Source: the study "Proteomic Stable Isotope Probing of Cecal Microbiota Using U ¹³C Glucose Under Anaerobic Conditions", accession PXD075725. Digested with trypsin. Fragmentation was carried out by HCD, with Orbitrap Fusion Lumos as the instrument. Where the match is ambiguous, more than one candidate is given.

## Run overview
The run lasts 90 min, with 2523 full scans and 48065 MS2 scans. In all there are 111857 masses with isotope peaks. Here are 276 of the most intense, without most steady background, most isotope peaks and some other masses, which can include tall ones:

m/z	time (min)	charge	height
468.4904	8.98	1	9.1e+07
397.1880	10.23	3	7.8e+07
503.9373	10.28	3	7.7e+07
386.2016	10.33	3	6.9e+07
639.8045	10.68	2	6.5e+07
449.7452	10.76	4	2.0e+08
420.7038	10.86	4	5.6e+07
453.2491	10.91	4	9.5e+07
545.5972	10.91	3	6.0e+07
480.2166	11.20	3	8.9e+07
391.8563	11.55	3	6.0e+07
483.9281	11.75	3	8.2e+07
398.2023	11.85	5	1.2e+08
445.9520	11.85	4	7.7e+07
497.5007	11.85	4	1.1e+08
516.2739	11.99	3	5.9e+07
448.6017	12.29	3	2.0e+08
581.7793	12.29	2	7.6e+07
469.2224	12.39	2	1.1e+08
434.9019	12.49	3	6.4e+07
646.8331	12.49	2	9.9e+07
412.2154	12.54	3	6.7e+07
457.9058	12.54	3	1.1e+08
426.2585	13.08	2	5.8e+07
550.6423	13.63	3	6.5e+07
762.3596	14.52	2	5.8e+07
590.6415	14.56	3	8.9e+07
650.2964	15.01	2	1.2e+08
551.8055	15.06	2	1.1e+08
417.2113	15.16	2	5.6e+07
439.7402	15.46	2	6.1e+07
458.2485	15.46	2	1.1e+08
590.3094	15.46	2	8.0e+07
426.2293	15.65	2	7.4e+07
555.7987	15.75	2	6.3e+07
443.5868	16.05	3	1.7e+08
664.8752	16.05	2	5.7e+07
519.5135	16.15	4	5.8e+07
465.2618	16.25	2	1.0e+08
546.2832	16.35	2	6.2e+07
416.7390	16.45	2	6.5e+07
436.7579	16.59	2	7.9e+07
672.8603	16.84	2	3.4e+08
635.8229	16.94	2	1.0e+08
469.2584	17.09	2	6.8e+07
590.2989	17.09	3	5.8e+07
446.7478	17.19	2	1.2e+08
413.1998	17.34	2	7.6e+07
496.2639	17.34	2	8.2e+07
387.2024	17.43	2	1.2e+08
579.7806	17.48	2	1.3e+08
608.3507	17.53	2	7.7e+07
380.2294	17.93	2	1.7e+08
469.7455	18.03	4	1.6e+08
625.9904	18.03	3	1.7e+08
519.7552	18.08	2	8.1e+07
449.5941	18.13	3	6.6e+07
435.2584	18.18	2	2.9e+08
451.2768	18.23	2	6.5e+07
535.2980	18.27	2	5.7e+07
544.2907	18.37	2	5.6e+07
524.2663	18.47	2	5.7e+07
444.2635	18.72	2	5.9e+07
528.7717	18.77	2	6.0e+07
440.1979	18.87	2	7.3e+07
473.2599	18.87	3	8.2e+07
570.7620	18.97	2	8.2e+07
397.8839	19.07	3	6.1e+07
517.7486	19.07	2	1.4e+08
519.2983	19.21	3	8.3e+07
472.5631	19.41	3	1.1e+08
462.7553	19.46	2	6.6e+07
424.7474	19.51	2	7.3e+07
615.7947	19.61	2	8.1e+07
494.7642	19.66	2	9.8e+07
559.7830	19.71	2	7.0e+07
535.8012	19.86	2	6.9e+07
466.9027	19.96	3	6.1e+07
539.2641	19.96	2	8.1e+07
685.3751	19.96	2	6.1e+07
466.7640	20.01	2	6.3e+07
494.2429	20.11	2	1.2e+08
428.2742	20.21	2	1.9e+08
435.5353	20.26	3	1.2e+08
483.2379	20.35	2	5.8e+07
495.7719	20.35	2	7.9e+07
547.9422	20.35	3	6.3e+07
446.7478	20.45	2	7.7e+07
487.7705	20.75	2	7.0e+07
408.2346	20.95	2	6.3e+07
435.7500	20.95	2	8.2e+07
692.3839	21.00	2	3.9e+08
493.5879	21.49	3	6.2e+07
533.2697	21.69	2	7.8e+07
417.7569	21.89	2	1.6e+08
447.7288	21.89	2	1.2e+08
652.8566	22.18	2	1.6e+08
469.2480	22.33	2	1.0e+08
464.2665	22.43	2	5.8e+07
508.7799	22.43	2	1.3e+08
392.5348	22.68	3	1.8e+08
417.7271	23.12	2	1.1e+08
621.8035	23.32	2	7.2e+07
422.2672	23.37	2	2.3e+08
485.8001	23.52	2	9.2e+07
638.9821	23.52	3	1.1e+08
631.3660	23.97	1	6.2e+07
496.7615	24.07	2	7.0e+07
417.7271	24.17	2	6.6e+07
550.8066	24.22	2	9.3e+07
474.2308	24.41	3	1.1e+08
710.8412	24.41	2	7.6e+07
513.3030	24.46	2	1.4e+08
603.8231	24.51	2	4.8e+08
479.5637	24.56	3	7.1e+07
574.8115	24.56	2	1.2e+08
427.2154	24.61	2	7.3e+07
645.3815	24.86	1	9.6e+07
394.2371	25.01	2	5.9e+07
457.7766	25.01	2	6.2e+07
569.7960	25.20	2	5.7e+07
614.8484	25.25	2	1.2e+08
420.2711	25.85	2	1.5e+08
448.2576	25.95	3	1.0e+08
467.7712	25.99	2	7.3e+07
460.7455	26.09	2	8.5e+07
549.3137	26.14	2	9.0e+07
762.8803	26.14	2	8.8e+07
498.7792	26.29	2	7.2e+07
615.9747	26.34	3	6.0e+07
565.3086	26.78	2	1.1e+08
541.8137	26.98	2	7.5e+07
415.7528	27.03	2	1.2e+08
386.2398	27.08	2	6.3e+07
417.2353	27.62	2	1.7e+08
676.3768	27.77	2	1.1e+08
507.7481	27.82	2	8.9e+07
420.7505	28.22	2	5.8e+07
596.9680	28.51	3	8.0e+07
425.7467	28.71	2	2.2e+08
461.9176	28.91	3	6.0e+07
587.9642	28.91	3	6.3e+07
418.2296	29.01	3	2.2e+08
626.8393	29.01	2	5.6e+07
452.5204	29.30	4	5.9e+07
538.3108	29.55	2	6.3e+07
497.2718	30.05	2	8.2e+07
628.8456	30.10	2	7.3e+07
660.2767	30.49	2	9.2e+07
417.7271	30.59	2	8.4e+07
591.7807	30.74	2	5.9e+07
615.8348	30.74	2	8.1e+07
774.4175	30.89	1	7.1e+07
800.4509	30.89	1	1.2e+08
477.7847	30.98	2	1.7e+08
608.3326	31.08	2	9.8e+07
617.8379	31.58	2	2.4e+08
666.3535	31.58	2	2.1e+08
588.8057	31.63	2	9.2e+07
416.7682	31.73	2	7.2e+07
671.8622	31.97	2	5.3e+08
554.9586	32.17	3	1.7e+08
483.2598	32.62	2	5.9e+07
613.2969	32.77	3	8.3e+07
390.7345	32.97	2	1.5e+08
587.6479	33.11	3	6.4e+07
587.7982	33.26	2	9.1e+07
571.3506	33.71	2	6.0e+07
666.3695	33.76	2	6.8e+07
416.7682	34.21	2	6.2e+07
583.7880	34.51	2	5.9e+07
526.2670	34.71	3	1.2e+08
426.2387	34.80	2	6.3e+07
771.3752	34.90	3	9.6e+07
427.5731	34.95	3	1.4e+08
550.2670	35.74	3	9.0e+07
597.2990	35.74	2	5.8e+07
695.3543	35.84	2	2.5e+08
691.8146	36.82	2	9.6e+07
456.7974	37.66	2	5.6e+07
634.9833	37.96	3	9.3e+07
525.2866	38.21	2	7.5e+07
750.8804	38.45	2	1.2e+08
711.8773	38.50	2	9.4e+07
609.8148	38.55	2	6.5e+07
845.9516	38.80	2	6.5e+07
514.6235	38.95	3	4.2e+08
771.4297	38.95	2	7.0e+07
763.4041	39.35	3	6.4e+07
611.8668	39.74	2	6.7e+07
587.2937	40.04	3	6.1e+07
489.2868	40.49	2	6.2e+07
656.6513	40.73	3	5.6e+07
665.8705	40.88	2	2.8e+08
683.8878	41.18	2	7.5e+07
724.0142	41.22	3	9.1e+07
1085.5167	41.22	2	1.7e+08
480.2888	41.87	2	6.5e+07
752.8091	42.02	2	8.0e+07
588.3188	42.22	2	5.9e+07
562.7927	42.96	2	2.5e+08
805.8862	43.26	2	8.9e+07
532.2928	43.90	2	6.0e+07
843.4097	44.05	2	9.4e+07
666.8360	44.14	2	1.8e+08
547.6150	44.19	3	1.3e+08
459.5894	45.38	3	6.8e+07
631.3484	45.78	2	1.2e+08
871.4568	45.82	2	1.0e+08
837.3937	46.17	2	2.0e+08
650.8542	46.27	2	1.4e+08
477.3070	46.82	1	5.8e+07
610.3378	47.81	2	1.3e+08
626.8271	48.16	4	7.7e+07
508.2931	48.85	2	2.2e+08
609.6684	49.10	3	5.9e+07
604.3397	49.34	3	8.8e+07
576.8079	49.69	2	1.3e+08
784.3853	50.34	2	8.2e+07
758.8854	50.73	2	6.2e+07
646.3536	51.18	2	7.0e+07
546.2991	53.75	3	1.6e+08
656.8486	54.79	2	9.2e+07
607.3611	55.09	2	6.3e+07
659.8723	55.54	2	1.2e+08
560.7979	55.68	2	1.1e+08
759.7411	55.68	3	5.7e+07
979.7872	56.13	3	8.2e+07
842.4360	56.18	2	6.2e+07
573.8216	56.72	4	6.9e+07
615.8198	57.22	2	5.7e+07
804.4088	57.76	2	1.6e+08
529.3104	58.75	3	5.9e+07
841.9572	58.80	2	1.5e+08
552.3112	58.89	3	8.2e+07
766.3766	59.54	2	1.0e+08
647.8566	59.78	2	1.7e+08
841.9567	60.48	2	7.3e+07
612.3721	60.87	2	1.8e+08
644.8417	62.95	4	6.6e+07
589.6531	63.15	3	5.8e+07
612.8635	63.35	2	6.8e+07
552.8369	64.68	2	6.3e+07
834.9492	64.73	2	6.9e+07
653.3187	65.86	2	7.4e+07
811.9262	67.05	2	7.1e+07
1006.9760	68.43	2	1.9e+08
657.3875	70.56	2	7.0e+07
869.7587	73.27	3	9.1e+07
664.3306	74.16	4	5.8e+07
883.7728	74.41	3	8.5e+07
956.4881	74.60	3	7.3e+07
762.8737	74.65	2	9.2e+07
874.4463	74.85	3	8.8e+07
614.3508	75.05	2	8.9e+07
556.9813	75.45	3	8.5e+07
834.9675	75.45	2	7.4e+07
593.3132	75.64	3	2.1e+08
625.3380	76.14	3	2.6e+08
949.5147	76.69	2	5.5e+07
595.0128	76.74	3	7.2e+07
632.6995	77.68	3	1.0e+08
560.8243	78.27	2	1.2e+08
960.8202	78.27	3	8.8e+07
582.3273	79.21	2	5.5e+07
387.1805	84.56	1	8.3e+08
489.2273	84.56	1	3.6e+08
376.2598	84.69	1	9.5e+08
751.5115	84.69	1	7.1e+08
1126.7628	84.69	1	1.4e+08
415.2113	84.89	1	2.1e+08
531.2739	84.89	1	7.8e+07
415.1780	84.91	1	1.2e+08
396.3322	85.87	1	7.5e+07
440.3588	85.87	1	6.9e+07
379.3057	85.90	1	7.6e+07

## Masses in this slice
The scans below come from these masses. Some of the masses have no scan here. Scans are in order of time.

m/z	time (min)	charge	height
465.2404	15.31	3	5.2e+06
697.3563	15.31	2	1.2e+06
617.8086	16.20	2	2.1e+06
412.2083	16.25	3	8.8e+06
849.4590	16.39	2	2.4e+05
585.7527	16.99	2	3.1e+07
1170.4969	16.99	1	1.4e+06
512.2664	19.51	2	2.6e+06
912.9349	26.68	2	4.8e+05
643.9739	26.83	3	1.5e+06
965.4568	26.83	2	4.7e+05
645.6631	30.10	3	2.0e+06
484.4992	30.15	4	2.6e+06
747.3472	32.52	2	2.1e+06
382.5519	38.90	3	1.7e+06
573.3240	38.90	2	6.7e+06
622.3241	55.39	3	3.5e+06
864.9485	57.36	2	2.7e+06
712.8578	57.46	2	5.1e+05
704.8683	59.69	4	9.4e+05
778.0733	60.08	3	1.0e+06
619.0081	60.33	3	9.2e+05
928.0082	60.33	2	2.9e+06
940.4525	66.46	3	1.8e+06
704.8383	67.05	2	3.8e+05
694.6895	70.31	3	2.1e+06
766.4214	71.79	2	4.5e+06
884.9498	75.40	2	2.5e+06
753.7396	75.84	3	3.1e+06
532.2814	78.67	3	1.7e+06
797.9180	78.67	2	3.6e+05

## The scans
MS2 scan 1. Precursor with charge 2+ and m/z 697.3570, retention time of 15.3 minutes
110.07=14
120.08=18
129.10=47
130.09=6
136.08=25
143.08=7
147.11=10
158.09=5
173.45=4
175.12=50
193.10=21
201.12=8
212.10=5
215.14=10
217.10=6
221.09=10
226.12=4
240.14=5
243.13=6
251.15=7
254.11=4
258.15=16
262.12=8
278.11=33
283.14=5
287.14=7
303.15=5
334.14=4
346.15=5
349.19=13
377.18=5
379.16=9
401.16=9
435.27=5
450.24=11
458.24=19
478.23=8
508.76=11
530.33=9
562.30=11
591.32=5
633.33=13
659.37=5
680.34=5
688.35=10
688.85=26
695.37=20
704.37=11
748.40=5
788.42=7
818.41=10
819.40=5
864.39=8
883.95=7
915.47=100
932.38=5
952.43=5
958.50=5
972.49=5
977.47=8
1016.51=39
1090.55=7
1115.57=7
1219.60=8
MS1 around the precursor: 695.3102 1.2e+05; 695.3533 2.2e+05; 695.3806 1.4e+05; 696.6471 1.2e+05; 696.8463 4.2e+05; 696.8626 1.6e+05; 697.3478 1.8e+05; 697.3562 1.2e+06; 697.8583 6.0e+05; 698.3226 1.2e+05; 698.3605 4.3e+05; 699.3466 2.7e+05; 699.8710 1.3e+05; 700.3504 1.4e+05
Top candidate: FNSTREEIIER (99%)
Marked peaks: {"y1": 175.12, "p-NH3++": 688.85, "imm. F": 120.08, "p-H2O++": 688.35, "y4": 530.33, "b10": 1219.60, "b8": 977.47, "b7": 864.39, "b2": 262.12, "b9": 1090.55, "y6": 788.42, "y9-NH3": 1115.57, "y2-NH3": 287.14, "y5": 659.37, "y1-NH3": 158.09}

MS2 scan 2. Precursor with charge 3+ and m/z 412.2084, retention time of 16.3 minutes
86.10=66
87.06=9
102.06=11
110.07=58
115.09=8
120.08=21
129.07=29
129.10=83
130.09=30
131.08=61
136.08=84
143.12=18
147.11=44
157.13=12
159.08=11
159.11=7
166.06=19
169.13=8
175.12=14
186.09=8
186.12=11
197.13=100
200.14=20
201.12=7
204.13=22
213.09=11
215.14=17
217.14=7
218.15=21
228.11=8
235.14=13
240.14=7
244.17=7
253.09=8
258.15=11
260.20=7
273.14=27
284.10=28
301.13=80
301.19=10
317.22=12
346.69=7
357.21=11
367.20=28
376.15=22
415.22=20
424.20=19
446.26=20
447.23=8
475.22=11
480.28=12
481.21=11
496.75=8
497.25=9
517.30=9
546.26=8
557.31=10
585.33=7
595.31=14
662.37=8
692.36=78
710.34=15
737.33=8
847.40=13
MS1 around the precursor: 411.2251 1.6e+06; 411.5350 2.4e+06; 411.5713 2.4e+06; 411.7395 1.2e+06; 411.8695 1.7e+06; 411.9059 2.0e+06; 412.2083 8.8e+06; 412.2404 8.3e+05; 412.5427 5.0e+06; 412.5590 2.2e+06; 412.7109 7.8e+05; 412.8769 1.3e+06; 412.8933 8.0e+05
Top candidate: EIYHPDYVAK (99%)
Marked peaks: {"imm. Y": 136.08, "y1-H2O": 129.10, "y6": 692.36, "imm. L/I": 86.10, "imm. H": 110.07, "y1": 147.11, "y1-NH3": 130.09, "int(PDY)": 376.15, "y2": 218.15, "y7++": 415.22, "y2-H2O": 200.14, "a2": 215.14, "y5": 595.31, "y4": 480.28, "y3": 317.22, "a1": 102.06, "int(PDYV)": 475.22, "y8++ M+1": 497.25, "y8++": 496.75, "b6-H2O": 737.33, "int(PDYVA)": 546.26, "y3++": 159.11, "y6++": 346.69, "y2-NH3": 201.12}

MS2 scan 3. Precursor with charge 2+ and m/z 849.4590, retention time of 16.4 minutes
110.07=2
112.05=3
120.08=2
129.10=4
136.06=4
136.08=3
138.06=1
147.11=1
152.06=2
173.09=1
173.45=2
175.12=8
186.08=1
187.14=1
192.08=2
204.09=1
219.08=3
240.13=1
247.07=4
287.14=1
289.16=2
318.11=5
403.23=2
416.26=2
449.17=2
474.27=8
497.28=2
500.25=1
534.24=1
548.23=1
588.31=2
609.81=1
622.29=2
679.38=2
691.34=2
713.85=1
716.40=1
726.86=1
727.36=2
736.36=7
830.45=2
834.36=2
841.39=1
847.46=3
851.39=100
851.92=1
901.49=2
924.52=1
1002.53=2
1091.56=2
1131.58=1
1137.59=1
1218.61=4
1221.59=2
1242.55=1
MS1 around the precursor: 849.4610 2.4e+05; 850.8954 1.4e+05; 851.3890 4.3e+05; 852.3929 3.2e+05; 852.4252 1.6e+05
Top candidate: not identified

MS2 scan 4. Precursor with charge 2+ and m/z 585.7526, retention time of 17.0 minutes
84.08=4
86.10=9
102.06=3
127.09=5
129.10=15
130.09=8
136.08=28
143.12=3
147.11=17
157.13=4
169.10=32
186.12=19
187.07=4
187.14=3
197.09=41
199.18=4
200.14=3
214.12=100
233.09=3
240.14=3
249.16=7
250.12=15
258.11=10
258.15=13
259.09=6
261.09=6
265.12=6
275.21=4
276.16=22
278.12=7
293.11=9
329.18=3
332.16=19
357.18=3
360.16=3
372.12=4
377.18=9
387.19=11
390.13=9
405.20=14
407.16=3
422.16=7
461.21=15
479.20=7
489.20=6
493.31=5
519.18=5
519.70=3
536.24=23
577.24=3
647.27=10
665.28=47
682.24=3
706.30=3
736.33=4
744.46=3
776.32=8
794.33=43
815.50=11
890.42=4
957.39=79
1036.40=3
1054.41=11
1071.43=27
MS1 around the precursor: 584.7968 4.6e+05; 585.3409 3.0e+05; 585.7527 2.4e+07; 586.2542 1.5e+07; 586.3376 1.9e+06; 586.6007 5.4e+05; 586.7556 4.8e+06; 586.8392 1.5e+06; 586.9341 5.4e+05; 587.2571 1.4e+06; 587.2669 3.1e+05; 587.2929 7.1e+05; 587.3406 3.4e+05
Top candidate: VNYEEMEEK (99%)
Marked peaks: {"b2": 214.12, "y7": 957.39, "y5": 665.28, "y6": 794.33, "b2-NH3": 197.09, "imm. Y": 136.08, "y8": 1071.43, "y4": 536.24, "y2": 276.16, "a2": 186.12, "y1": 147.11, "y1-H2O": 129.10, "int(NY-CO)": 250.12, "y3": 405.20, "y2-H2O": 258.15, "y8-NH3": 1054.41, "y3-H2O": 387.19, "y5-H2O": 647.27, "int(YE)": 293.11, "int(EEM)": 390.13, "b3": 377.18, "y6-H2O": 776.32, "y1-NH3": 130.09, "int(YEE)": 422.16, "int(NY)": 278.12, "y7++": 479.20, "int(YE-CO)": 265.12, "int(EE)": 259.09, "b4-NH3": 489.20, "int(EM)": 261.09, "int(EEME)": 519.18, "imm. K-NH3": 84.08, "int(EEM-H2O)": 372.12, "b3-NH3": 360.16, "imm. E": 102.06, "p-NH3++": 577.24, "int(NYE)": 407.16, "int(EM-CO)": 233.09}

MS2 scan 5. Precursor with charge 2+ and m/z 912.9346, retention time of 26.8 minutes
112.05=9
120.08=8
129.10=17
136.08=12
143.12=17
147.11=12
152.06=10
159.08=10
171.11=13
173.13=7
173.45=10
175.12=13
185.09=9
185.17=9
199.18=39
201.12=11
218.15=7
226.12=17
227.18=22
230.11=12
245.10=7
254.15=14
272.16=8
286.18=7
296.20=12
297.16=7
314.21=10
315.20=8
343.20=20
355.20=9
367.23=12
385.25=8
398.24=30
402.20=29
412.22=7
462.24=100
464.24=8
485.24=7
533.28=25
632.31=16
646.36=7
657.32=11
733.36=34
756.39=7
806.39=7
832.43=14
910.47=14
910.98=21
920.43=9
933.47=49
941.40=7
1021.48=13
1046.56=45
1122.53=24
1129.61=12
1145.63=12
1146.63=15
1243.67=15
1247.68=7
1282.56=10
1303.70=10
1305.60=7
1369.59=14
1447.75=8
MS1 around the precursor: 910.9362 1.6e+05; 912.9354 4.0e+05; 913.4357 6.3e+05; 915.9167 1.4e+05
Top candidate: IISAASC(cam)TTNC(cam)LAPM(ox)AK (99%)
Marked peaks: {"y4": 462.24, "a2": 199.18, "y4-CH4SO": 398.24, "y5": 533.28, "y10": 1122.53, "b2": 227.18, "int(ISAA)": 343.20, "y1-H2O": 129.10, "y12": 1369.59, "int(ISA-H2O)": 254.15, "y9": 1021.48, "y1": 147.11, "b3-H2O": 296.20, "b4-H2O": 367.23, "int(SAA)": 230.11, "y2-NH3": 201.12, "b3": 314.21, "y11": 1282.56, "y8": 920.43, "b4": 385.25, "int(ISA)": 272.16, "y7": 806.39, "y6": 646.36, "y12-CH4SO": 1305.60, "y2": 218.15}

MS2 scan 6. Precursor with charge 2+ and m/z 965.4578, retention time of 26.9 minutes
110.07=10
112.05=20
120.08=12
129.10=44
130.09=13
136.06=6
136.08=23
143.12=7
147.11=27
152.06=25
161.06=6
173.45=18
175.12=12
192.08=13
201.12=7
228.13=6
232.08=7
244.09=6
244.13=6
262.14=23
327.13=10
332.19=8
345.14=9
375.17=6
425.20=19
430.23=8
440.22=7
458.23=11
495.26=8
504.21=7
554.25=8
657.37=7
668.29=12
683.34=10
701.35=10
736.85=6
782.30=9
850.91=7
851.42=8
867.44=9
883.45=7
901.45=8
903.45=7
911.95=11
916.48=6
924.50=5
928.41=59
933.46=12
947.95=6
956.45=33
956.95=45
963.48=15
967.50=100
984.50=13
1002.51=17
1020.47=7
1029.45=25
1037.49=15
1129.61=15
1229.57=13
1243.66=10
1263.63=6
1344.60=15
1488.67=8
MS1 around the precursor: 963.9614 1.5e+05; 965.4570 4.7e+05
Top candidate: ETGGLKDTVTPYNEYDK (99%)
Marked peaks: {"y7": 928.41, "p-NH3++": 956.95, "y1-H2O": 129.10, "p-H2O++": 956.45, "y1": 147.11, "y8": 1029.45, "imm. Y": 136.08, "y2": 262.14, "y3": 425.20, "b10": 1002.51, "y11": 1344.60, "b10-H2O": 984.50, "y1-NH3": 130.09, "y10": 1229.57, "y5": 668.29, "b5": 458.23, "b7": 701.35, "b7-H2O": 683.34, "b4-H2O": 327.13, "b4": 345.14, "int(PYNEYD)": 782.30, "a5": 430.23, "y4": 554.25, "b5-H2O": 440.22, "int(TV)": 201.12, "int(PYNE)": 504.21, "b9-H2O": 883.45, "y12++": 736.85, "int(NE)": 244.09, "y2-H2O": 244.13, "int(PYN)": 375.17, "int(GGL)": 228.13}

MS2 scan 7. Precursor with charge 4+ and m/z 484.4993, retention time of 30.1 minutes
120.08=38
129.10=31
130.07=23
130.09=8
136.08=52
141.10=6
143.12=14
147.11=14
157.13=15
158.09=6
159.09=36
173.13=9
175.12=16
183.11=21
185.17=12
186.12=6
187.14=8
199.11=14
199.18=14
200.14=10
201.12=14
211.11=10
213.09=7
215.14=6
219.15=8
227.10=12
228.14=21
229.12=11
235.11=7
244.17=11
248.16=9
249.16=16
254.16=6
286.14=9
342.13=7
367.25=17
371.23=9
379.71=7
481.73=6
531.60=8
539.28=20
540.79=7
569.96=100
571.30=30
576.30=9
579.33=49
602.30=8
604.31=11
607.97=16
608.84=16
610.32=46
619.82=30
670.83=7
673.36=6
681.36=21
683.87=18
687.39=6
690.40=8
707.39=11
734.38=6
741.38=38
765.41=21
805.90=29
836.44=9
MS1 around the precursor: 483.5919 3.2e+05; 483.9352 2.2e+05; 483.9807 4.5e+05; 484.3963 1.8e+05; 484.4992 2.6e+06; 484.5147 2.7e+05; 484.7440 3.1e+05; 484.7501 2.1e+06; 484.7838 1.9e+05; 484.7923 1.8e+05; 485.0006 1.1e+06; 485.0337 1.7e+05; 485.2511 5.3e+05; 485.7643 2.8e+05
Top candidate: INPEDKSALRAEGFMTR (99%)
Marked peaks: {"y15+++": 569.96, "y13++": 741.38, "imm. F": 120.08, "y11++": 619.82, "y14++": 805.90, "b2": 228.14, "y12++": 683.87, "y1": 175.12, "y16+++": 607.97, "a2": 200.14, "b2-NH3": 211.11, "y10++": 576.30, "y9++": 540.79, "int(PED)": 342.13, "y1-NH3": 158.09}

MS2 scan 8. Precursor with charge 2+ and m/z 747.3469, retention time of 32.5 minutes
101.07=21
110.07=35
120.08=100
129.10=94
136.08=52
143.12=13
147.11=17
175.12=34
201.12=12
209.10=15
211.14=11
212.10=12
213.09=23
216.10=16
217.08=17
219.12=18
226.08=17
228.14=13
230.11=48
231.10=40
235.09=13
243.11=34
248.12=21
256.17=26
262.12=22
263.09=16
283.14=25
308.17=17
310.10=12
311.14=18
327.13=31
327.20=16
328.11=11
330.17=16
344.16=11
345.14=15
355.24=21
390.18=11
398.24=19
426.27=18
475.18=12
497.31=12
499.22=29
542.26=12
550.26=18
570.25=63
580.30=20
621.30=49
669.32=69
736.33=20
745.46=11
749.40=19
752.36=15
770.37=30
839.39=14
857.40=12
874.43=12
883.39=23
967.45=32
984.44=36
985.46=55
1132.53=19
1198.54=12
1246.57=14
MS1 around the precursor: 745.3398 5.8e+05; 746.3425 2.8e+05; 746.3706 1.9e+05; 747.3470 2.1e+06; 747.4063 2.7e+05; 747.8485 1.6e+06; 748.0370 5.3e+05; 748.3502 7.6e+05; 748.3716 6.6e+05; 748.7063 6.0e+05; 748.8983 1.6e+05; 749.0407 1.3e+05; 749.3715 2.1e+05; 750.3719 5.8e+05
Top candidate: MMVHAVTSQFNQT (99%)
Marked peaks: {"imm. F": 120.08, "b6": 669.32, "b5": 570.25, "b9": 985.46, "y2-H2O": 230.11, "y2-NH3": 231.10, "imm. H": 110.07, "int(NQ)": 243.11, "b9-H2O": 967.45, "b7": 770.37, "b4": 499.22, "int(FN)": 262.12, "imm. Q": 101.07, "y2": 248.12, "b10": 1132.53, "int(VHA)": 308.17, "b2": 263.09, "int(SQ)": 216.10, "y3-NH3": 345.14, "b7-H2O": 752.36, "int(HA)": 209.10, "b8-H2O": 839.39, "b11": 1246.57, "a2": 235.09, "b8": 857.40, "int(VT)": 201.12, "a5": 542.26, "y3-H2O": 344.16, "int(QFN)": 390.18}

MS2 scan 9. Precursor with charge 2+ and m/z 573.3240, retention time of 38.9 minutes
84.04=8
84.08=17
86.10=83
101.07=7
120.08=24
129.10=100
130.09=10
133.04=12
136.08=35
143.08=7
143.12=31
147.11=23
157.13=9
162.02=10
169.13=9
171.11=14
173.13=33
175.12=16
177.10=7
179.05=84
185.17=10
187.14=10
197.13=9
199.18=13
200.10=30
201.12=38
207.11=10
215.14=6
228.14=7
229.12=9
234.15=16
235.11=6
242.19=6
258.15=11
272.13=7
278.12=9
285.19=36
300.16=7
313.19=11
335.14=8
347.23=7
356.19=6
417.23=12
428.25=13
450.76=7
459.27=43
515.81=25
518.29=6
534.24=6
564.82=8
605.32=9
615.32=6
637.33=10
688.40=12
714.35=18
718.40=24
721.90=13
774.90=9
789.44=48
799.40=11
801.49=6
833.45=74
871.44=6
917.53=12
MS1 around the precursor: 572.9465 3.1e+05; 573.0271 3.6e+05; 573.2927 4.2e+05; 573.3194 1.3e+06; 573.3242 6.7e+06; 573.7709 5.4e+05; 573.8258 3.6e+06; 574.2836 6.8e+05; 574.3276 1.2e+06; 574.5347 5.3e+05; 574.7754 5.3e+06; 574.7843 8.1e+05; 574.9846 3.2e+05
Top candidate: DLKALEELSK (99%)
Marked peaks: {"y1-H2O": 129.10, "imm. L/I": 86.10, "y7": 789.44, "y8++": 459.27, "a2": 201.12, "y9++": 515.81, "y6": 718.40, "y1": 147.11, "imm. K-NH3": 84.08, "y2": 234.15, "b4": 428.25, "y8": 917.53, "y1-NH3": 130.09, "y5": 605.32, "b2": 229.12, "p-NH3++": 564.82, "imm. E-H2O": 84.04, "y8-NH3++": 450.76, "y3": 347.23}

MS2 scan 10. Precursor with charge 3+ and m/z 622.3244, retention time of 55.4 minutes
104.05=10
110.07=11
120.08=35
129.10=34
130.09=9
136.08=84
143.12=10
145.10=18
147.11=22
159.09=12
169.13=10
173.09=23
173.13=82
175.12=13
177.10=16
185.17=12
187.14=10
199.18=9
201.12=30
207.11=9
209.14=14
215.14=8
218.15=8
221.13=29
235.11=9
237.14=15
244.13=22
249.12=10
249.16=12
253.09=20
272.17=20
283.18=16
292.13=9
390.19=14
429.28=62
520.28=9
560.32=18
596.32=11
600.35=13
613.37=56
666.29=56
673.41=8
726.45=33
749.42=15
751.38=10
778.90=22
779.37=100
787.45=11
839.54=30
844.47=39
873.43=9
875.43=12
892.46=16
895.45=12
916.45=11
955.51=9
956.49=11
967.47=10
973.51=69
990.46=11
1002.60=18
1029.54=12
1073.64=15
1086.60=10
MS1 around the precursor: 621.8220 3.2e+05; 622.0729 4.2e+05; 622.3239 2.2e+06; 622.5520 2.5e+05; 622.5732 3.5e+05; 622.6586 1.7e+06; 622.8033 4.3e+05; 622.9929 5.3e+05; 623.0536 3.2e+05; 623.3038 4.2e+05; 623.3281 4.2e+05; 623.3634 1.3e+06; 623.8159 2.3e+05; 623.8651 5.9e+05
Top candidate: DHGLENLIEGNLMPGKK (99%)
Marked peaks: {"b7": 779.37, "y9": 973.51, "y4": 429.28, "b6": 666.29, "y8": 844.47, "y1-H2O": 129.10, "y1": 147.11, "b2": 253.09, "y5": 560.32, "int(PGK)": 283.18, "b8": 892.46, "b7++": 390.19, "y11++": 600.35, "b8-NH3": 875.43, "y9-NH3": 956.49, "y7": 787.45, "imm. H": 110.07, "a7": 751.38, "imm. M": 104.05, "y10": 1086.60, "y1-NH3": 130.09, "y9-H2O": 955.51, "y6": 673.41}

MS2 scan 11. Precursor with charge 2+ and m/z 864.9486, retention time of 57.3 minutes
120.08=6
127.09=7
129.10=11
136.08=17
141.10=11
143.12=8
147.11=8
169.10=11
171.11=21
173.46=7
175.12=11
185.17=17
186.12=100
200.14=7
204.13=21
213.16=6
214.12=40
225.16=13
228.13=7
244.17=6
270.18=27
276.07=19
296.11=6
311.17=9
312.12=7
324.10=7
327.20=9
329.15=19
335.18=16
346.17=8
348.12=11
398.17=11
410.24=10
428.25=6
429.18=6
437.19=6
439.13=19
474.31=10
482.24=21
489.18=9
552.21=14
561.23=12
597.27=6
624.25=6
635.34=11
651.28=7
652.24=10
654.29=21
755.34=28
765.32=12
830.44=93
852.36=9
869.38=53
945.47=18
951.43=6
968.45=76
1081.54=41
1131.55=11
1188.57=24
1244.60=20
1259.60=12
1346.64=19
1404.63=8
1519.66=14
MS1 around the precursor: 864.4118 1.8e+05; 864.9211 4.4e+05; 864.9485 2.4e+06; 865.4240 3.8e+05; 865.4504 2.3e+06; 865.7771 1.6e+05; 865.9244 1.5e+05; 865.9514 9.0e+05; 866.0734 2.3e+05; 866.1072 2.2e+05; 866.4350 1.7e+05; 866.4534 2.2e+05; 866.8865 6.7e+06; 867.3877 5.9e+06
Top candidate: VAVISAGWDPGSDSIVR (99%)
Marked peaks: {"y8": 830.44, "b3": 270.18, "y11": 1188.57, "b2": 171.11, "y13": 1346.64, "y9": 945.47, "y12": 1259.60, "y10": 1131.55, "y1": 175.12, "y4": 474.31, "a2": 143.12}

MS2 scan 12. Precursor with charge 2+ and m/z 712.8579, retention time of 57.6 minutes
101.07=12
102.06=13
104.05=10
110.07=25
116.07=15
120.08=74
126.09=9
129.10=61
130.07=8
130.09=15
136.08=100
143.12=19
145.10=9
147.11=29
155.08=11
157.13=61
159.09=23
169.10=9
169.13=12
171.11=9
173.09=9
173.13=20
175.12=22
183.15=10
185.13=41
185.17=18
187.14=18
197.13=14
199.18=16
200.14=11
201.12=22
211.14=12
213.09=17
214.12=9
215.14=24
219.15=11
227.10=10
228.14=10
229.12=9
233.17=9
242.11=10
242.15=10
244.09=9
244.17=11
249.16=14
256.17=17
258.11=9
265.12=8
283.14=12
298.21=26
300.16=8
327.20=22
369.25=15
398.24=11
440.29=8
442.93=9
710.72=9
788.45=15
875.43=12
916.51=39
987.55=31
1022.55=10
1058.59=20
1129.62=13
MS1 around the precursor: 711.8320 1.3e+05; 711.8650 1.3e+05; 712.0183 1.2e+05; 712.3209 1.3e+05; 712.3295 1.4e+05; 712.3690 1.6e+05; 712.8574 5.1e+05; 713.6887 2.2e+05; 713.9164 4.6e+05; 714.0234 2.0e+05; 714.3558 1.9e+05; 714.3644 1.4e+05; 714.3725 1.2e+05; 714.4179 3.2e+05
Top candidate: ALGYMEEIINSGK (90%)
Marked peaks: {"imm. Y": 136.08, "y1-H2O": 129.10, "a2": 157.13, "b2": 185.13, "y1": 147.11, "y1-NH3": 130.09, "imm. E": 102.06, "b3": 242.15, "imm. M": 104.05}

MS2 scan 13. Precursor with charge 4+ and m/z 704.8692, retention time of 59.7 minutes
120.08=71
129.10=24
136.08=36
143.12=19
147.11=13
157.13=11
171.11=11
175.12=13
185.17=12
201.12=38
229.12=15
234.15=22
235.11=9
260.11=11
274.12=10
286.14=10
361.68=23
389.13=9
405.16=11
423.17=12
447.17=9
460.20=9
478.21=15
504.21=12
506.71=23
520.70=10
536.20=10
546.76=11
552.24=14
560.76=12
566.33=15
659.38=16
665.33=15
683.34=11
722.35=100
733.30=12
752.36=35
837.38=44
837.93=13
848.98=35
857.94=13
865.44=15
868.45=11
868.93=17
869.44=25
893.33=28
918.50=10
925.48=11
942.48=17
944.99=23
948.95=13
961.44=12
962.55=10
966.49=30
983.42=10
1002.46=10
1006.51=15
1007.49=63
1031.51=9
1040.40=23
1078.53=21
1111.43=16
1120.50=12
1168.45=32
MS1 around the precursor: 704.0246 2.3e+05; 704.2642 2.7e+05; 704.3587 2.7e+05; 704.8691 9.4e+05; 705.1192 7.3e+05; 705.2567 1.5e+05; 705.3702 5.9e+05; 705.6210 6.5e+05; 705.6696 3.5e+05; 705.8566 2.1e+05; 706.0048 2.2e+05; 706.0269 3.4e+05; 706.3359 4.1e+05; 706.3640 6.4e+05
Top candidate: MMHENHIGGIPVVDTEGKLVGIVTNR (60%)
Marked peaks: {"y16++": 848.98, "y6": 659.38, "y16+++": 566.33, "b10-NH3++": 552.24, "y1": 175.12, "b10++": 560.76, "b10": 1120.50, "b9++": 504.21, "y19++": 962.55}

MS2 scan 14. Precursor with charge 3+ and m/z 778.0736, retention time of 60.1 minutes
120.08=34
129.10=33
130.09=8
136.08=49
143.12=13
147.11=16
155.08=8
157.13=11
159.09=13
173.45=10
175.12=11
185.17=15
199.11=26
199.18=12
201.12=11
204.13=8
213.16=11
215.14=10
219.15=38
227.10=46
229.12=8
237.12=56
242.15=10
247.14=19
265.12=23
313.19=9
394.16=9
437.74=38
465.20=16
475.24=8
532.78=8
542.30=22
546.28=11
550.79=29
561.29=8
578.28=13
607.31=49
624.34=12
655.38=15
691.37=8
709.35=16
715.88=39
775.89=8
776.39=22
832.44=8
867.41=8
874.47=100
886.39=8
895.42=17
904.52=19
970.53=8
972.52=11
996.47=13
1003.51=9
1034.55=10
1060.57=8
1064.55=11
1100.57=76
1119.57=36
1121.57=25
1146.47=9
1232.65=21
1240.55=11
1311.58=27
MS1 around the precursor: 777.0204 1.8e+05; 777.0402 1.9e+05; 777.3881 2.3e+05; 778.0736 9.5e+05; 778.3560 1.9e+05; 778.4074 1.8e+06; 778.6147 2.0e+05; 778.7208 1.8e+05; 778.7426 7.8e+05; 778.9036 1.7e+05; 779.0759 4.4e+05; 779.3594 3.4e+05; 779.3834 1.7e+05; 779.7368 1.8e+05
Top candidate: TYEAIIKGENIPEPGIPESFK (99%)
Marked peaks: {"y8": 874.47, "y10": 1100.57, "a2": 237.12, "imm. Y": 136.08, "y5": 607.31, "int(PE)": 227.10, "y8++": 437.74, "b10": 1119.57, "imm. F": 120.08, "y1-H2O": 129.10, "y10++": 550.79, "int(PE-CO)": 199.11, "b2": 265.12, "b11": 1232.65, "b4": 465.20, "y1": 147.11, "b5": 578.28, "y19++": 1034.55, "y9": 1003.51, "b3": 394.16, "int(PG)": 155.08, "b6": 691.37, "y1-NH3": 130.09}

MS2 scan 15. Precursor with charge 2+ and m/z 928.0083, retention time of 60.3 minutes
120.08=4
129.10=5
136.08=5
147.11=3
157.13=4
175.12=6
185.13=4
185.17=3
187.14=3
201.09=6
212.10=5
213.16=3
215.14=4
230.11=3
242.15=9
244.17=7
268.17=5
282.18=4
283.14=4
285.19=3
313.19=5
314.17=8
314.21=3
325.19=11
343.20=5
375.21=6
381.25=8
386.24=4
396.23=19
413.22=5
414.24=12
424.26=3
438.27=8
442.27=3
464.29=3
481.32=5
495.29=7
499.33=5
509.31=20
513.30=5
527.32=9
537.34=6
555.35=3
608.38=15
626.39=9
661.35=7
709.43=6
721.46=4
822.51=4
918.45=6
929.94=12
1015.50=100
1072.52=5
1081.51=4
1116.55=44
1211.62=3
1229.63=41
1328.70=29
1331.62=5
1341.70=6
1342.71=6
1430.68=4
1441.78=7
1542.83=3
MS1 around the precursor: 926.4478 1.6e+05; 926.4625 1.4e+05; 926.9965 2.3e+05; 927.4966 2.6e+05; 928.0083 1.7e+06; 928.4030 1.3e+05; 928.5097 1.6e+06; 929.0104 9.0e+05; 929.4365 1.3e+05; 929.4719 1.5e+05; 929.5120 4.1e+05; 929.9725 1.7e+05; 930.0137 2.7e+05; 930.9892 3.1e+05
Top candidate: ALGATIVLTPGAEGMGGAIR (99%)
Marked peaks: {"y11": 1015.50, "y12": 1116.55, "y13": 1229.63, "y14": 1328.70, "b6-H2O": 509.31, "b5-H2O": 396.23, "b7-H2O": 608.38, "b5": 414.24, "b6": 527.32, "b3": 242.15, "b7": 626.39, "y15": 1441.78, "y7": 661.35, "y1": 175.12, "y10": 918.45, "a6": 499.33, "int(LGAT)": 343.20, "b4": 313.19, "int(GAT-H2O)": 212.10, "b2": 185.13, "a2": 157.13, "b9-H2O": 822.51, "b8-H2O": 721.46, "int(TI)": 215.14, "a5": 386.24, "int(IV)": 213.16, "y13-H2O": 1211.62, "a4": 285.19, "int(TIV)": 314.21, "int(IV-CO)": 185.17, "y16": 1542.83, "int(GAT)": 230.11, "int(TI-CO)": 187.14}
Likely also present: EALLVDEDQNELIMPK/2 at m/z 928.97, with y1 147.11, b2 201.09, y2 244.17, b3 314.17, y3 375.21, y11 1331.62, y12 1430.68

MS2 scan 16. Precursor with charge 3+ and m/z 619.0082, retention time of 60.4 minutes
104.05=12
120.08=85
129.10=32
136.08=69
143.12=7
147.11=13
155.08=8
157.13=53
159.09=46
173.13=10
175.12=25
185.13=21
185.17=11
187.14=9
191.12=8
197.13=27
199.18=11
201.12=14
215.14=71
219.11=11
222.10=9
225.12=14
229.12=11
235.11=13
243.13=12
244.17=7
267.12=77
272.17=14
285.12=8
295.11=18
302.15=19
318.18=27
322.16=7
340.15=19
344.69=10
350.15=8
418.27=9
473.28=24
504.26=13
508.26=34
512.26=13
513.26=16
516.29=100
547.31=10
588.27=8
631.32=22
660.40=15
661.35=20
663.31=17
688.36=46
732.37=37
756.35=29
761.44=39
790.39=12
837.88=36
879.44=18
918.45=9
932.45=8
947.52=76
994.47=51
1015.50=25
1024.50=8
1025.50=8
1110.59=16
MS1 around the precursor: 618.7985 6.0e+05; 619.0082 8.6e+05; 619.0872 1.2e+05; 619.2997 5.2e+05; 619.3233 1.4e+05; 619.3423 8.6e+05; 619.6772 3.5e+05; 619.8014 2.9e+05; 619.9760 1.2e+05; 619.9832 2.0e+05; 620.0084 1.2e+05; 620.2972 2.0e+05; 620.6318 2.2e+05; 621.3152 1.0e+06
The same neutral mass as scan 15, at another charge and at about the same time. Shared peaks include that scan's b2, y1, y7, y10 and y11.
Top candidate: ALGATIVLTPGAEGMGGAIR (90%)
Marked peaks: {"a2": 157.13, "y11++": 508.26, "y11": 1015.50, "y1": 175.12, "y5": 473.28, "b2": 185.13, "y7": 661.35, "imm. M": 104.05, "y8": 790.39, "y10": 918.45}
Likely also present: EIDFTDPFPR/2 at m/z 618.80, with b2 243.13, y2 272.17, y4 516.29, y5 631.32, y6 732.37, y7 879.44, y8 994.47

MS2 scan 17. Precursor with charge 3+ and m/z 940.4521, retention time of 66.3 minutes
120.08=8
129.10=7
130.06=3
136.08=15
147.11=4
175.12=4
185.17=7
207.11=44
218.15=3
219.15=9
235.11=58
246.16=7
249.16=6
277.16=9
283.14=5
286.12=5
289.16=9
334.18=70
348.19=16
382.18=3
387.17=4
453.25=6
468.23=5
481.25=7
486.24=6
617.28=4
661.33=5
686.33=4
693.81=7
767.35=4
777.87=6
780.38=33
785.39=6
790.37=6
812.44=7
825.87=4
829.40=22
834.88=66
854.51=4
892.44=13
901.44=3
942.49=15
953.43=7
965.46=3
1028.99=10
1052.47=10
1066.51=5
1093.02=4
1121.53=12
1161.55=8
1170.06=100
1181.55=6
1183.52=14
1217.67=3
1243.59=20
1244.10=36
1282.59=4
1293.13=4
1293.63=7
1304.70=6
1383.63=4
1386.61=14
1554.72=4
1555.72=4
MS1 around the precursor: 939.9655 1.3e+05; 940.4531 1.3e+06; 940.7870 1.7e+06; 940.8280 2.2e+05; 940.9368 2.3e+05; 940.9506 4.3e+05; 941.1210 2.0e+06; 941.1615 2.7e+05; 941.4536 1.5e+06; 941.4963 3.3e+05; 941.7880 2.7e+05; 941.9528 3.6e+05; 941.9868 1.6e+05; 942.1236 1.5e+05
Top candidate: AYVFPGQGAQFVGMGKDLYETNAEAR (99%)
Marked peaks: {"y22++": 1170.06, "b3": 334.18, "b2": 235.11, "a2": 207.11, "y23++ M+1": 1244.10, "y23+++": 829.40, "y23++": 1243.59, "imm. Y": 136.08, "y21++": 1121.53, "y19++": 1028.99, "int(LY)": 277.16, "imm. F": 120.08, "y22-NH3++": 1161.55, "y8": 953.43, "y24++ M+1": 1293.63, "y2": 246.16, "b4": 481.25, "y7": 790.37, "a4": 453.25, "y10": 1181.55, "int(LY-CO)": 249.16, "y14++": 777.87, "y6": 661.33, "int(PGQ)": 283.14, "y9": 1066.51, "y1": 175.12, "y24++": 1293.13, "y14 M+1": 1555.72, "y20++": 1093.02, "y14": 1554.72}

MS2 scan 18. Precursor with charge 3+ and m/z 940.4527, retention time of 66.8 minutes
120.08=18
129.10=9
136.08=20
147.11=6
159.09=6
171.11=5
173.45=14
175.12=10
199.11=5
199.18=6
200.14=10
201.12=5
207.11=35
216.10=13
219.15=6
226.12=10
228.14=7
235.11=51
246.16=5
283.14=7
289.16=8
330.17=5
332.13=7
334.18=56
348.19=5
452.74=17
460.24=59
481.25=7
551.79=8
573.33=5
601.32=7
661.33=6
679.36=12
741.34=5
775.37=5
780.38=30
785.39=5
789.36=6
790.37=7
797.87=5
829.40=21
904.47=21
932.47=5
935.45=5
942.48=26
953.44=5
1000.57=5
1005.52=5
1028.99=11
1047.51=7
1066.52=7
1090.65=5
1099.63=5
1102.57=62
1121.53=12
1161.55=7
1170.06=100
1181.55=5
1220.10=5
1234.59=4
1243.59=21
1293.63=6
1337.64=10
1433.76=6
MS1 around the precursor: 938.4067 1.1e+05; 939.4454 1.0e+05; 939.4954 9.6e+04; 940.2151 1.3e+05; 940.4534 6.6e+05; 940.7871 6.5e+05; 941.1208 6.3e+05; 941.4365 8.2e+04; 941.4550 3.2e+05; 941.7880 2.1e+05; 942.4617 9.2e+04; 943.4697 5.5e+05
The same precursor as scan 17 and at about the same time. The peaks in common include scan 17's y8, y9, y10, y19++, y21++, y22++, y23++ and y23+++.
Top candidate: AYVFPGQGAQFVGMGKDLYETNAEAR (90%)
Marked peaks: {"y22++": 1170.06, "b3": 334.18, "b2": 235.11, "a2": 207.11, "y23++": 1243.59, "y23+++": 829.40, "imm. Y": 136.08, "imm. F": 120.08, "int(TN)": 216.10, "y21++": 1121.53, "y19++": 1028.99, "y1": 175.12, "y22-NH3++": 1161.55, "y7": 790.37, "int(PGQ)": 283.14, "b4": 481.25, "y9": 1066.52, "y6": 661.33, "y10": 1181.55, "y8": 953.44, "y2": 246.16, "y23-H2O++": 1234.59}

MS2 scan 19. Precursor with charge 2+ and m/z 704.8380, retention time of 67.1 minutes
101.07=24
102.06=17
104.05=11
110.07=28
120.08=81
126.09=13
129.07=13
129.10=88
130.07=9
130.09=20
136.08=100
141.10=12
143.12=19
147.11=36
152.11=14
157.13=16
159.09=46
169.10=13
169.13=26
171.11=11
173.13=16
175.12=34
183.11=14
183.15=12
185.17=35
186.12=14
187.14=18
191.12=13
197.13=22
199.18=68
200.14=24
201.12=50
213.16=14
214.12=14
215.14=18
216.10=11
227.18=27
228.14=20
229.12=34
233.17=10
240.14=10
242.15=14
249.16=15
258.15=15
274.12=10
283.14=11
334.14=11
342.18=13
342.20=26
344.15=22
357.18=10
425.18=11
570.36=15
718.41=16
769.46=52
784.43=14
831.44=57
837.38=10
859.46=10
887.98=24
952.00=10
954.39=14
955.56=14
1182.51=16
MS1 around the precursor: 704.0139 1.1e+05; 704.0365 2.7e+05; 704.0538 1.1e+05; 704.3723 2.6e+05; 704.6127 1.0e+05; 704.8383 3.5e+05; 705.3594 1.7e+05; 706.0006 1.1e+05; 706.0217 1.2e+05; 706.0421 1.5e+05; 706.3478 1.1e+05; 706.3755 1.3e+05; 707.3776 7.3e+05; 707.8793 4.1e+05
Top candidate: LLDIDLDDSMMK (90%)
Marked peaks: {"y1-H2O": 129.10, "a2": 199.18, "y1": 147.11, "b2": 227.18, "b3": 342.20, "y1-NH3": 130.09, "y10": 1182.51, "y8": 954.39, "imm. M": 104.05}

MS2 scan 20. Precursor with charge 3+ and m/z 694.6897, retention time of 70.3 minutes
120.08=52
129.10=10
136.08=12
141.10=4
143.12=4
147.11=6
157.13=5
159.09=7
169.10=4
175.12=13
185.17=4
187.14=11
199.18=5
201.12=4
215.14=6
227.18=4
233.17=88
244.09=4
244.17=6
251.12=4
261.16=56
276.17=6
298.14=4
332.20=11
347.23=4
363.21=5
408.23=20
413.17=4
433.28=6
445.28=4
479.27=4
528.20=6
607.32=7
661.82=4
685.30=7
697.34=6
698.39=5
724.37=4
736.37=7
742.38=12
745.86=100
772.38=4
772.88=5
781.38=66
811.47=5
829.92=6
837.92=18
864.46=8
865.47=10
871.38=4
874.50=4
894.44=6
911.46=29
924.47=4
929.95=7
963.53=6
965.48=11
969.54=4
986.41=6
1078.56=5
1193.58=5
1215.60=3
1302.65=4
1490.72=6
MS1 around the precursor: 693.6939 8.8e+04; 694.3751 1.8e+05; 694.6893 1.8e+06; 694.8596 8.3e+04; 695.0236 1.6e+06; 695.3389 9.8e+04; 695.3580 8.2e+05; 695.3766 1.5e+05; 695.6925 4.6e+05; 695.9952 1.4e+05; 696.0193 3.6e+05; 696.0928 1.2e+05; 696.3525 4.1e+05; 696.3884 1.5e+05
Top candidate: FLFIAPAEDDVKEGFIDR (99%)
Marked peaks: {"y13++": 745.86, "a2": 233.17, "y14++": 781.38, "b2": 261.16, "imm. F": 120.08, "y16++": 911.46, "b3": 408.23, "y15++": 837.92, "y1": 175.12, "int(FIA)": 332.20, "y7": 864.46, "y5": 607.32, "y6": 736.37, "y8": 963.53, "y13": 1490.72, "y12++": 697.34, "int(PAEDD)": 528.20, "y10": 1193.58, "y9": 1078.56, "y14-H2O++ M+1": 772.88, "int(AP)": 169.10, "int(PAED)": 413.17, "y11++": 661.82, "y14-H2O++": 772.38, "int(PAE)": 298.14, "int(AP-CO)": 141.10, "int(LFIA)": 445.28}

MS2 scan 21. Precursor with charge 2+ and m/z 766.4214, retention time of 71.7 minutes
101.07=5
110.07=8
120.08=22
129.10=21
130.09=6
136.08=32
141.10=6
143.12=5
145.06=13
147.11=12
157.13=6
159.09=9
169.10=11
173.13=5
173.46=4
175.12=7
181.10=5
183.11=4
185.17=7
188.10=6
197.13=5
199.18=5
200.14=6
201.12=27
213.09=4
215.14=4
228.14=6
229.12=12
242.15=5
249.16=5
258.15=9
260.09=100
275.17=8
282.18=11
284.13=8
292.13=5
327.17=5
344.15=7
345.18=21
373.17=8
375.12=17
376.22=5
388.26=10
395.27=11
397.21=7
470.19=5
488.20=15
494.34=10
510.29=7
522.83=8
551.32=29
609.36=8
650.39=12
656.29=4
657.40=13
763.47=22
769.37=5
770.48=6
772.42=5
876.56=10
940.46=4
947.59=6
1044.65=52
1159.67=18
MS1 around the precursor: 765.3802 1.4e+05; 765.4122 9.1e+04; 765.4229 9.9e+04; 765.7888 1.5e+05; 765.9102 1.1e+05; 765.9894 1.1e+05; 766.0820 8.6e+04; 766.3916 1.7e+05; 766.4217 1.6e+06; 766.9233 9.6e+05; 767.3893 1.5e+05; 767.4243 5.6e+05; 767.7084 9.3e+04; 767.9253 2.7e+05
Top candidate: EGDVSPALLVYKQI (75%)
Marked peaks: {"y9": 1044.65, "imm. Y": 136.08, "y4": 551.32, "y6": 763.47, "b5": 488.20, "int(PALLVY)": 657.40, "y5": 650.39, "int(PALL)": 395.27, "int(PAL)": 282.18, "y7": 876.56, "y3": 388.26, "int(PALLV)": 494.34, "y9++": 522.83, "y8": 947.59, "b5-H2O": 470.19, "y2-H2O": 242.15, "int(LVY)": 376.22, "b8": 769.37, "imm. Q": 101.07, "b7": 656.29}

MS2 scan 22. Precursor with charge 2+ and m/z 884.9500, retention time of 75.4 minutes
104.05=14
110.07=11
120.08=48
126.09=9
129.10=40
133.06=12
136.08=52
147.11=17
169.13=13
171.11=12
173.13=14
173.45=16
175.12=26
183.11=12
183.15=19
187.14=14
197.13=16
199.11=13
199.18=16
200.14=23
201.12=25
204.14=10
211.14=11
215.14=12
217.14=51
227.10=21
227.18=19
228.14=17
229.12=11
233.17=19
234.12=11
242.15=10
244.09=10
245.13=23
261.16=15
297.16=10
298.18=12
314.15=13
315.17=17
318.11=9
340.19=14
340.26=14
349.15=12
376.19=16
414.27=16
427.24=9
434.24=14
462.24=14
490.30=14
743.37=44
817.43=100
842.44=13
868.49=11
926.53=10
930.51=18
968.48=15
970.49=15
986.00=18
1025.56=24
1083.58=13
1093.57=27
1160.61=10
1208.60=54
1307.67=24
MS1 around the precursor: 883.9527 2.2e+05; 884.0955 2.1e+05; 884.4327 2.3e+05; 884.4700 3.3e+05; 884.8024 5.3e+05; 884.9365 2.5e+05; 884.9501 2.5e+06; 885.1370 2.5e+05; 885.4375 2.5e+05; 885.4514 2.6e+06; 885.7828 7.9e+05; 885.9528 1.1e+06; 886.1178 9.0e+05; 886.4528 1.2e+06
Top candidate: LSNFVDYIPVMVSER (99%)
Marked peaks: {"y7": 817.43, "y10": 1208.60, "imm. Y": 136.08, "imm. F": 120.08, "y9": 1093.57, "y1": 175.12, "b2": 201.12, "y11": 1307.67, "y8": 930.51, "b3": 315.17, "b4": 462.24, "a4": 434.24, "a2": 173.13, "imm. M": 104.05, "int(SNF)": 349.15, "b2-H2O": 183.11, "b3-H2O": 297.16, "int(PVMV)": 427.24}

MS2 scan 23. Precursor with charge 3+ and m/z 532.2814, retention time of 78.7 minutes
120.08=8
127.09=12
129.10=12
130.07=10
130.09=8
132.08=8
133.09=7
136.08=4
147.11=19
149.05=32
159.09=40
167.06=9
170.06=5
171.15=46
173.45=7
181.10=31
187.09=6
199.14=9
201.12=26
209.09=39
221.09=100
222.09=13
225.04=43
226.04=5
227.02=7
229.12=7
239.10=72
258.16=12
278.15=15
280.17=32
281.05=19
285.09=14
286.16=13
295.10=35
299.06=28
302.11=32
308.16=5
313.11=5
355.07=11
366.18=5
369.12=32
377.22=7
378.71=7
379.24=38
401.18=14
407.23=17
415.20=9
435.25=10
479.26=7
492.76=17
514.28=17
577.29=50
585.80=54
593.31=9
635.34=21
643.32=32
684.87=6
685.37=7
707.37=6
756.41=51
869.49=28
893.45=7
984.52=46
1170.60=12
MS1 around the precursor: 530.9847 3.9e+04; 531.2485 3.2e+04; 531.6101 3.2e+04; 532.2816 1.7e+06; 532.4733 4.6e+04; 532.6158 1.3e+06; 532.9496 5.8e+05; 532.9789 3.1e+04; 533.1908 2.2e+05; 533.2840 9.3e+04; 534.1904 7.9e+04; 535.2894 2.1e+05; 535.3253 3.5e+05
Top candidate: EPVVWDILEHVMK (99%)
Marked peaks: {"y9++": 585.80, "y6": 756.41, "y9-NH3++": 577.29, "y8": 984.52, "imm. W": 159.09, "b2-H2O": 209.09, "y5": 643.32, "y7": 869.49, "y10++": 635.34, "y1": 147.11, "b4-H2O": 407.23, "y8++": 492.76, "y4": 514.28, "y2": 278.15, "int(VWD)": 401.18, "y1-H2O": 129.10, "y9": 1170.60, "y7++": 435.25, "int(WDI)": 415.20, "b5-H2O": 593.31, "y1-NH3": 130.09, "y3": 377.22, "y6++": 378.71, "y11++ M+1": 685.37, "int(LEHV)": 479.26, "y11++": 684.87, "int(EHV)": 366.18, "b3-H2O": 308.16}

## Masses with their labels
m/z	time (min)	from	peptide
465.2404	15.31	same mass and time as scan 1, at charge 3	FNSTREEIIER
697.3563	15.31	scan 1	FNSTREEIIER
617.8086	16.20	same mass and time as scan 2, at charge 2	EIYHPDYVAK
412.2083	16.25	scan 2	EIYHPDYVAK
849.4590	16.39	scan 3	not assigned
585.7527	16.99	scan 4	VNYEEMEEK
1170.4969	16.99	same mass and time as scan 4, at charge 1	VNYEEMEEK
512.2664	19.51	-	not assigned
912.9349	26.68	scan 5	IISAASC(cam)TTNC(cam)LAPM(ox)AK
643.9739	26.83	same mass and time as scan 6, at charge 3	ETGGLKDTVTPYNEYDK
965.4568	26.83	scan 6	ETGGLKDTVTPYNEYDK
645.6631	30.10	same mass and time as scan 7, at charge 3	INPEDKSALRAEGFMTR
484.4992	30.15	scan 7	INPEDKSALRAEGFMTR
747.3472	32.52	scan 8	MMVHAVTSQFNQT
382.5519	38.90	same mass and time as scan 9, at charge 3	DLKALEELSK
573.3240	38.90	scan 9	DLKALEELSK
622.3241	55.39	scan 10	DHGLENLIEGNLMPGKK
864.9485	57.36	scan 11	VAVISAGWDPGSDSIVR
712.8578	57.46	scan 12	ALGYMEEIINSGK
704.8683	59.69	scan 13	MMHENHIGGIPVVDTEGKLVGIVTNR (uncertain)
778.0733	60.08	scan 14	TYEAIIKGENIPEPGIPESFK
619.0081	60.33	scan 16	ALGATIVLTPGAEGMGGAIR
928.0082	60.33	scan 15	ALGATIVLTPGAEGMGGAIR
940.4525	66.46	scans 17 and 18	AYVFPGQGAQFVGMGKDLYETNAEAR
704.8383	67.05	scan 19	LLDIDLDDSMMK
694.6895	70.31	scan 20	FLFIAPAEDDVKEGFIDR
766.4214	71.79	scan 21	EGDVSPALLVYKQI (uncertain)
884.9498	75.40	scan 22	LSNFVDYIPVMVSER
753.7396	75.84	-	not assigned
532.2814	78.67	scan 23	EPVVWDILEHVMK
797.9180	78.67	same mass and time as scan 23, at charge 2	EPVVWDILEHVMK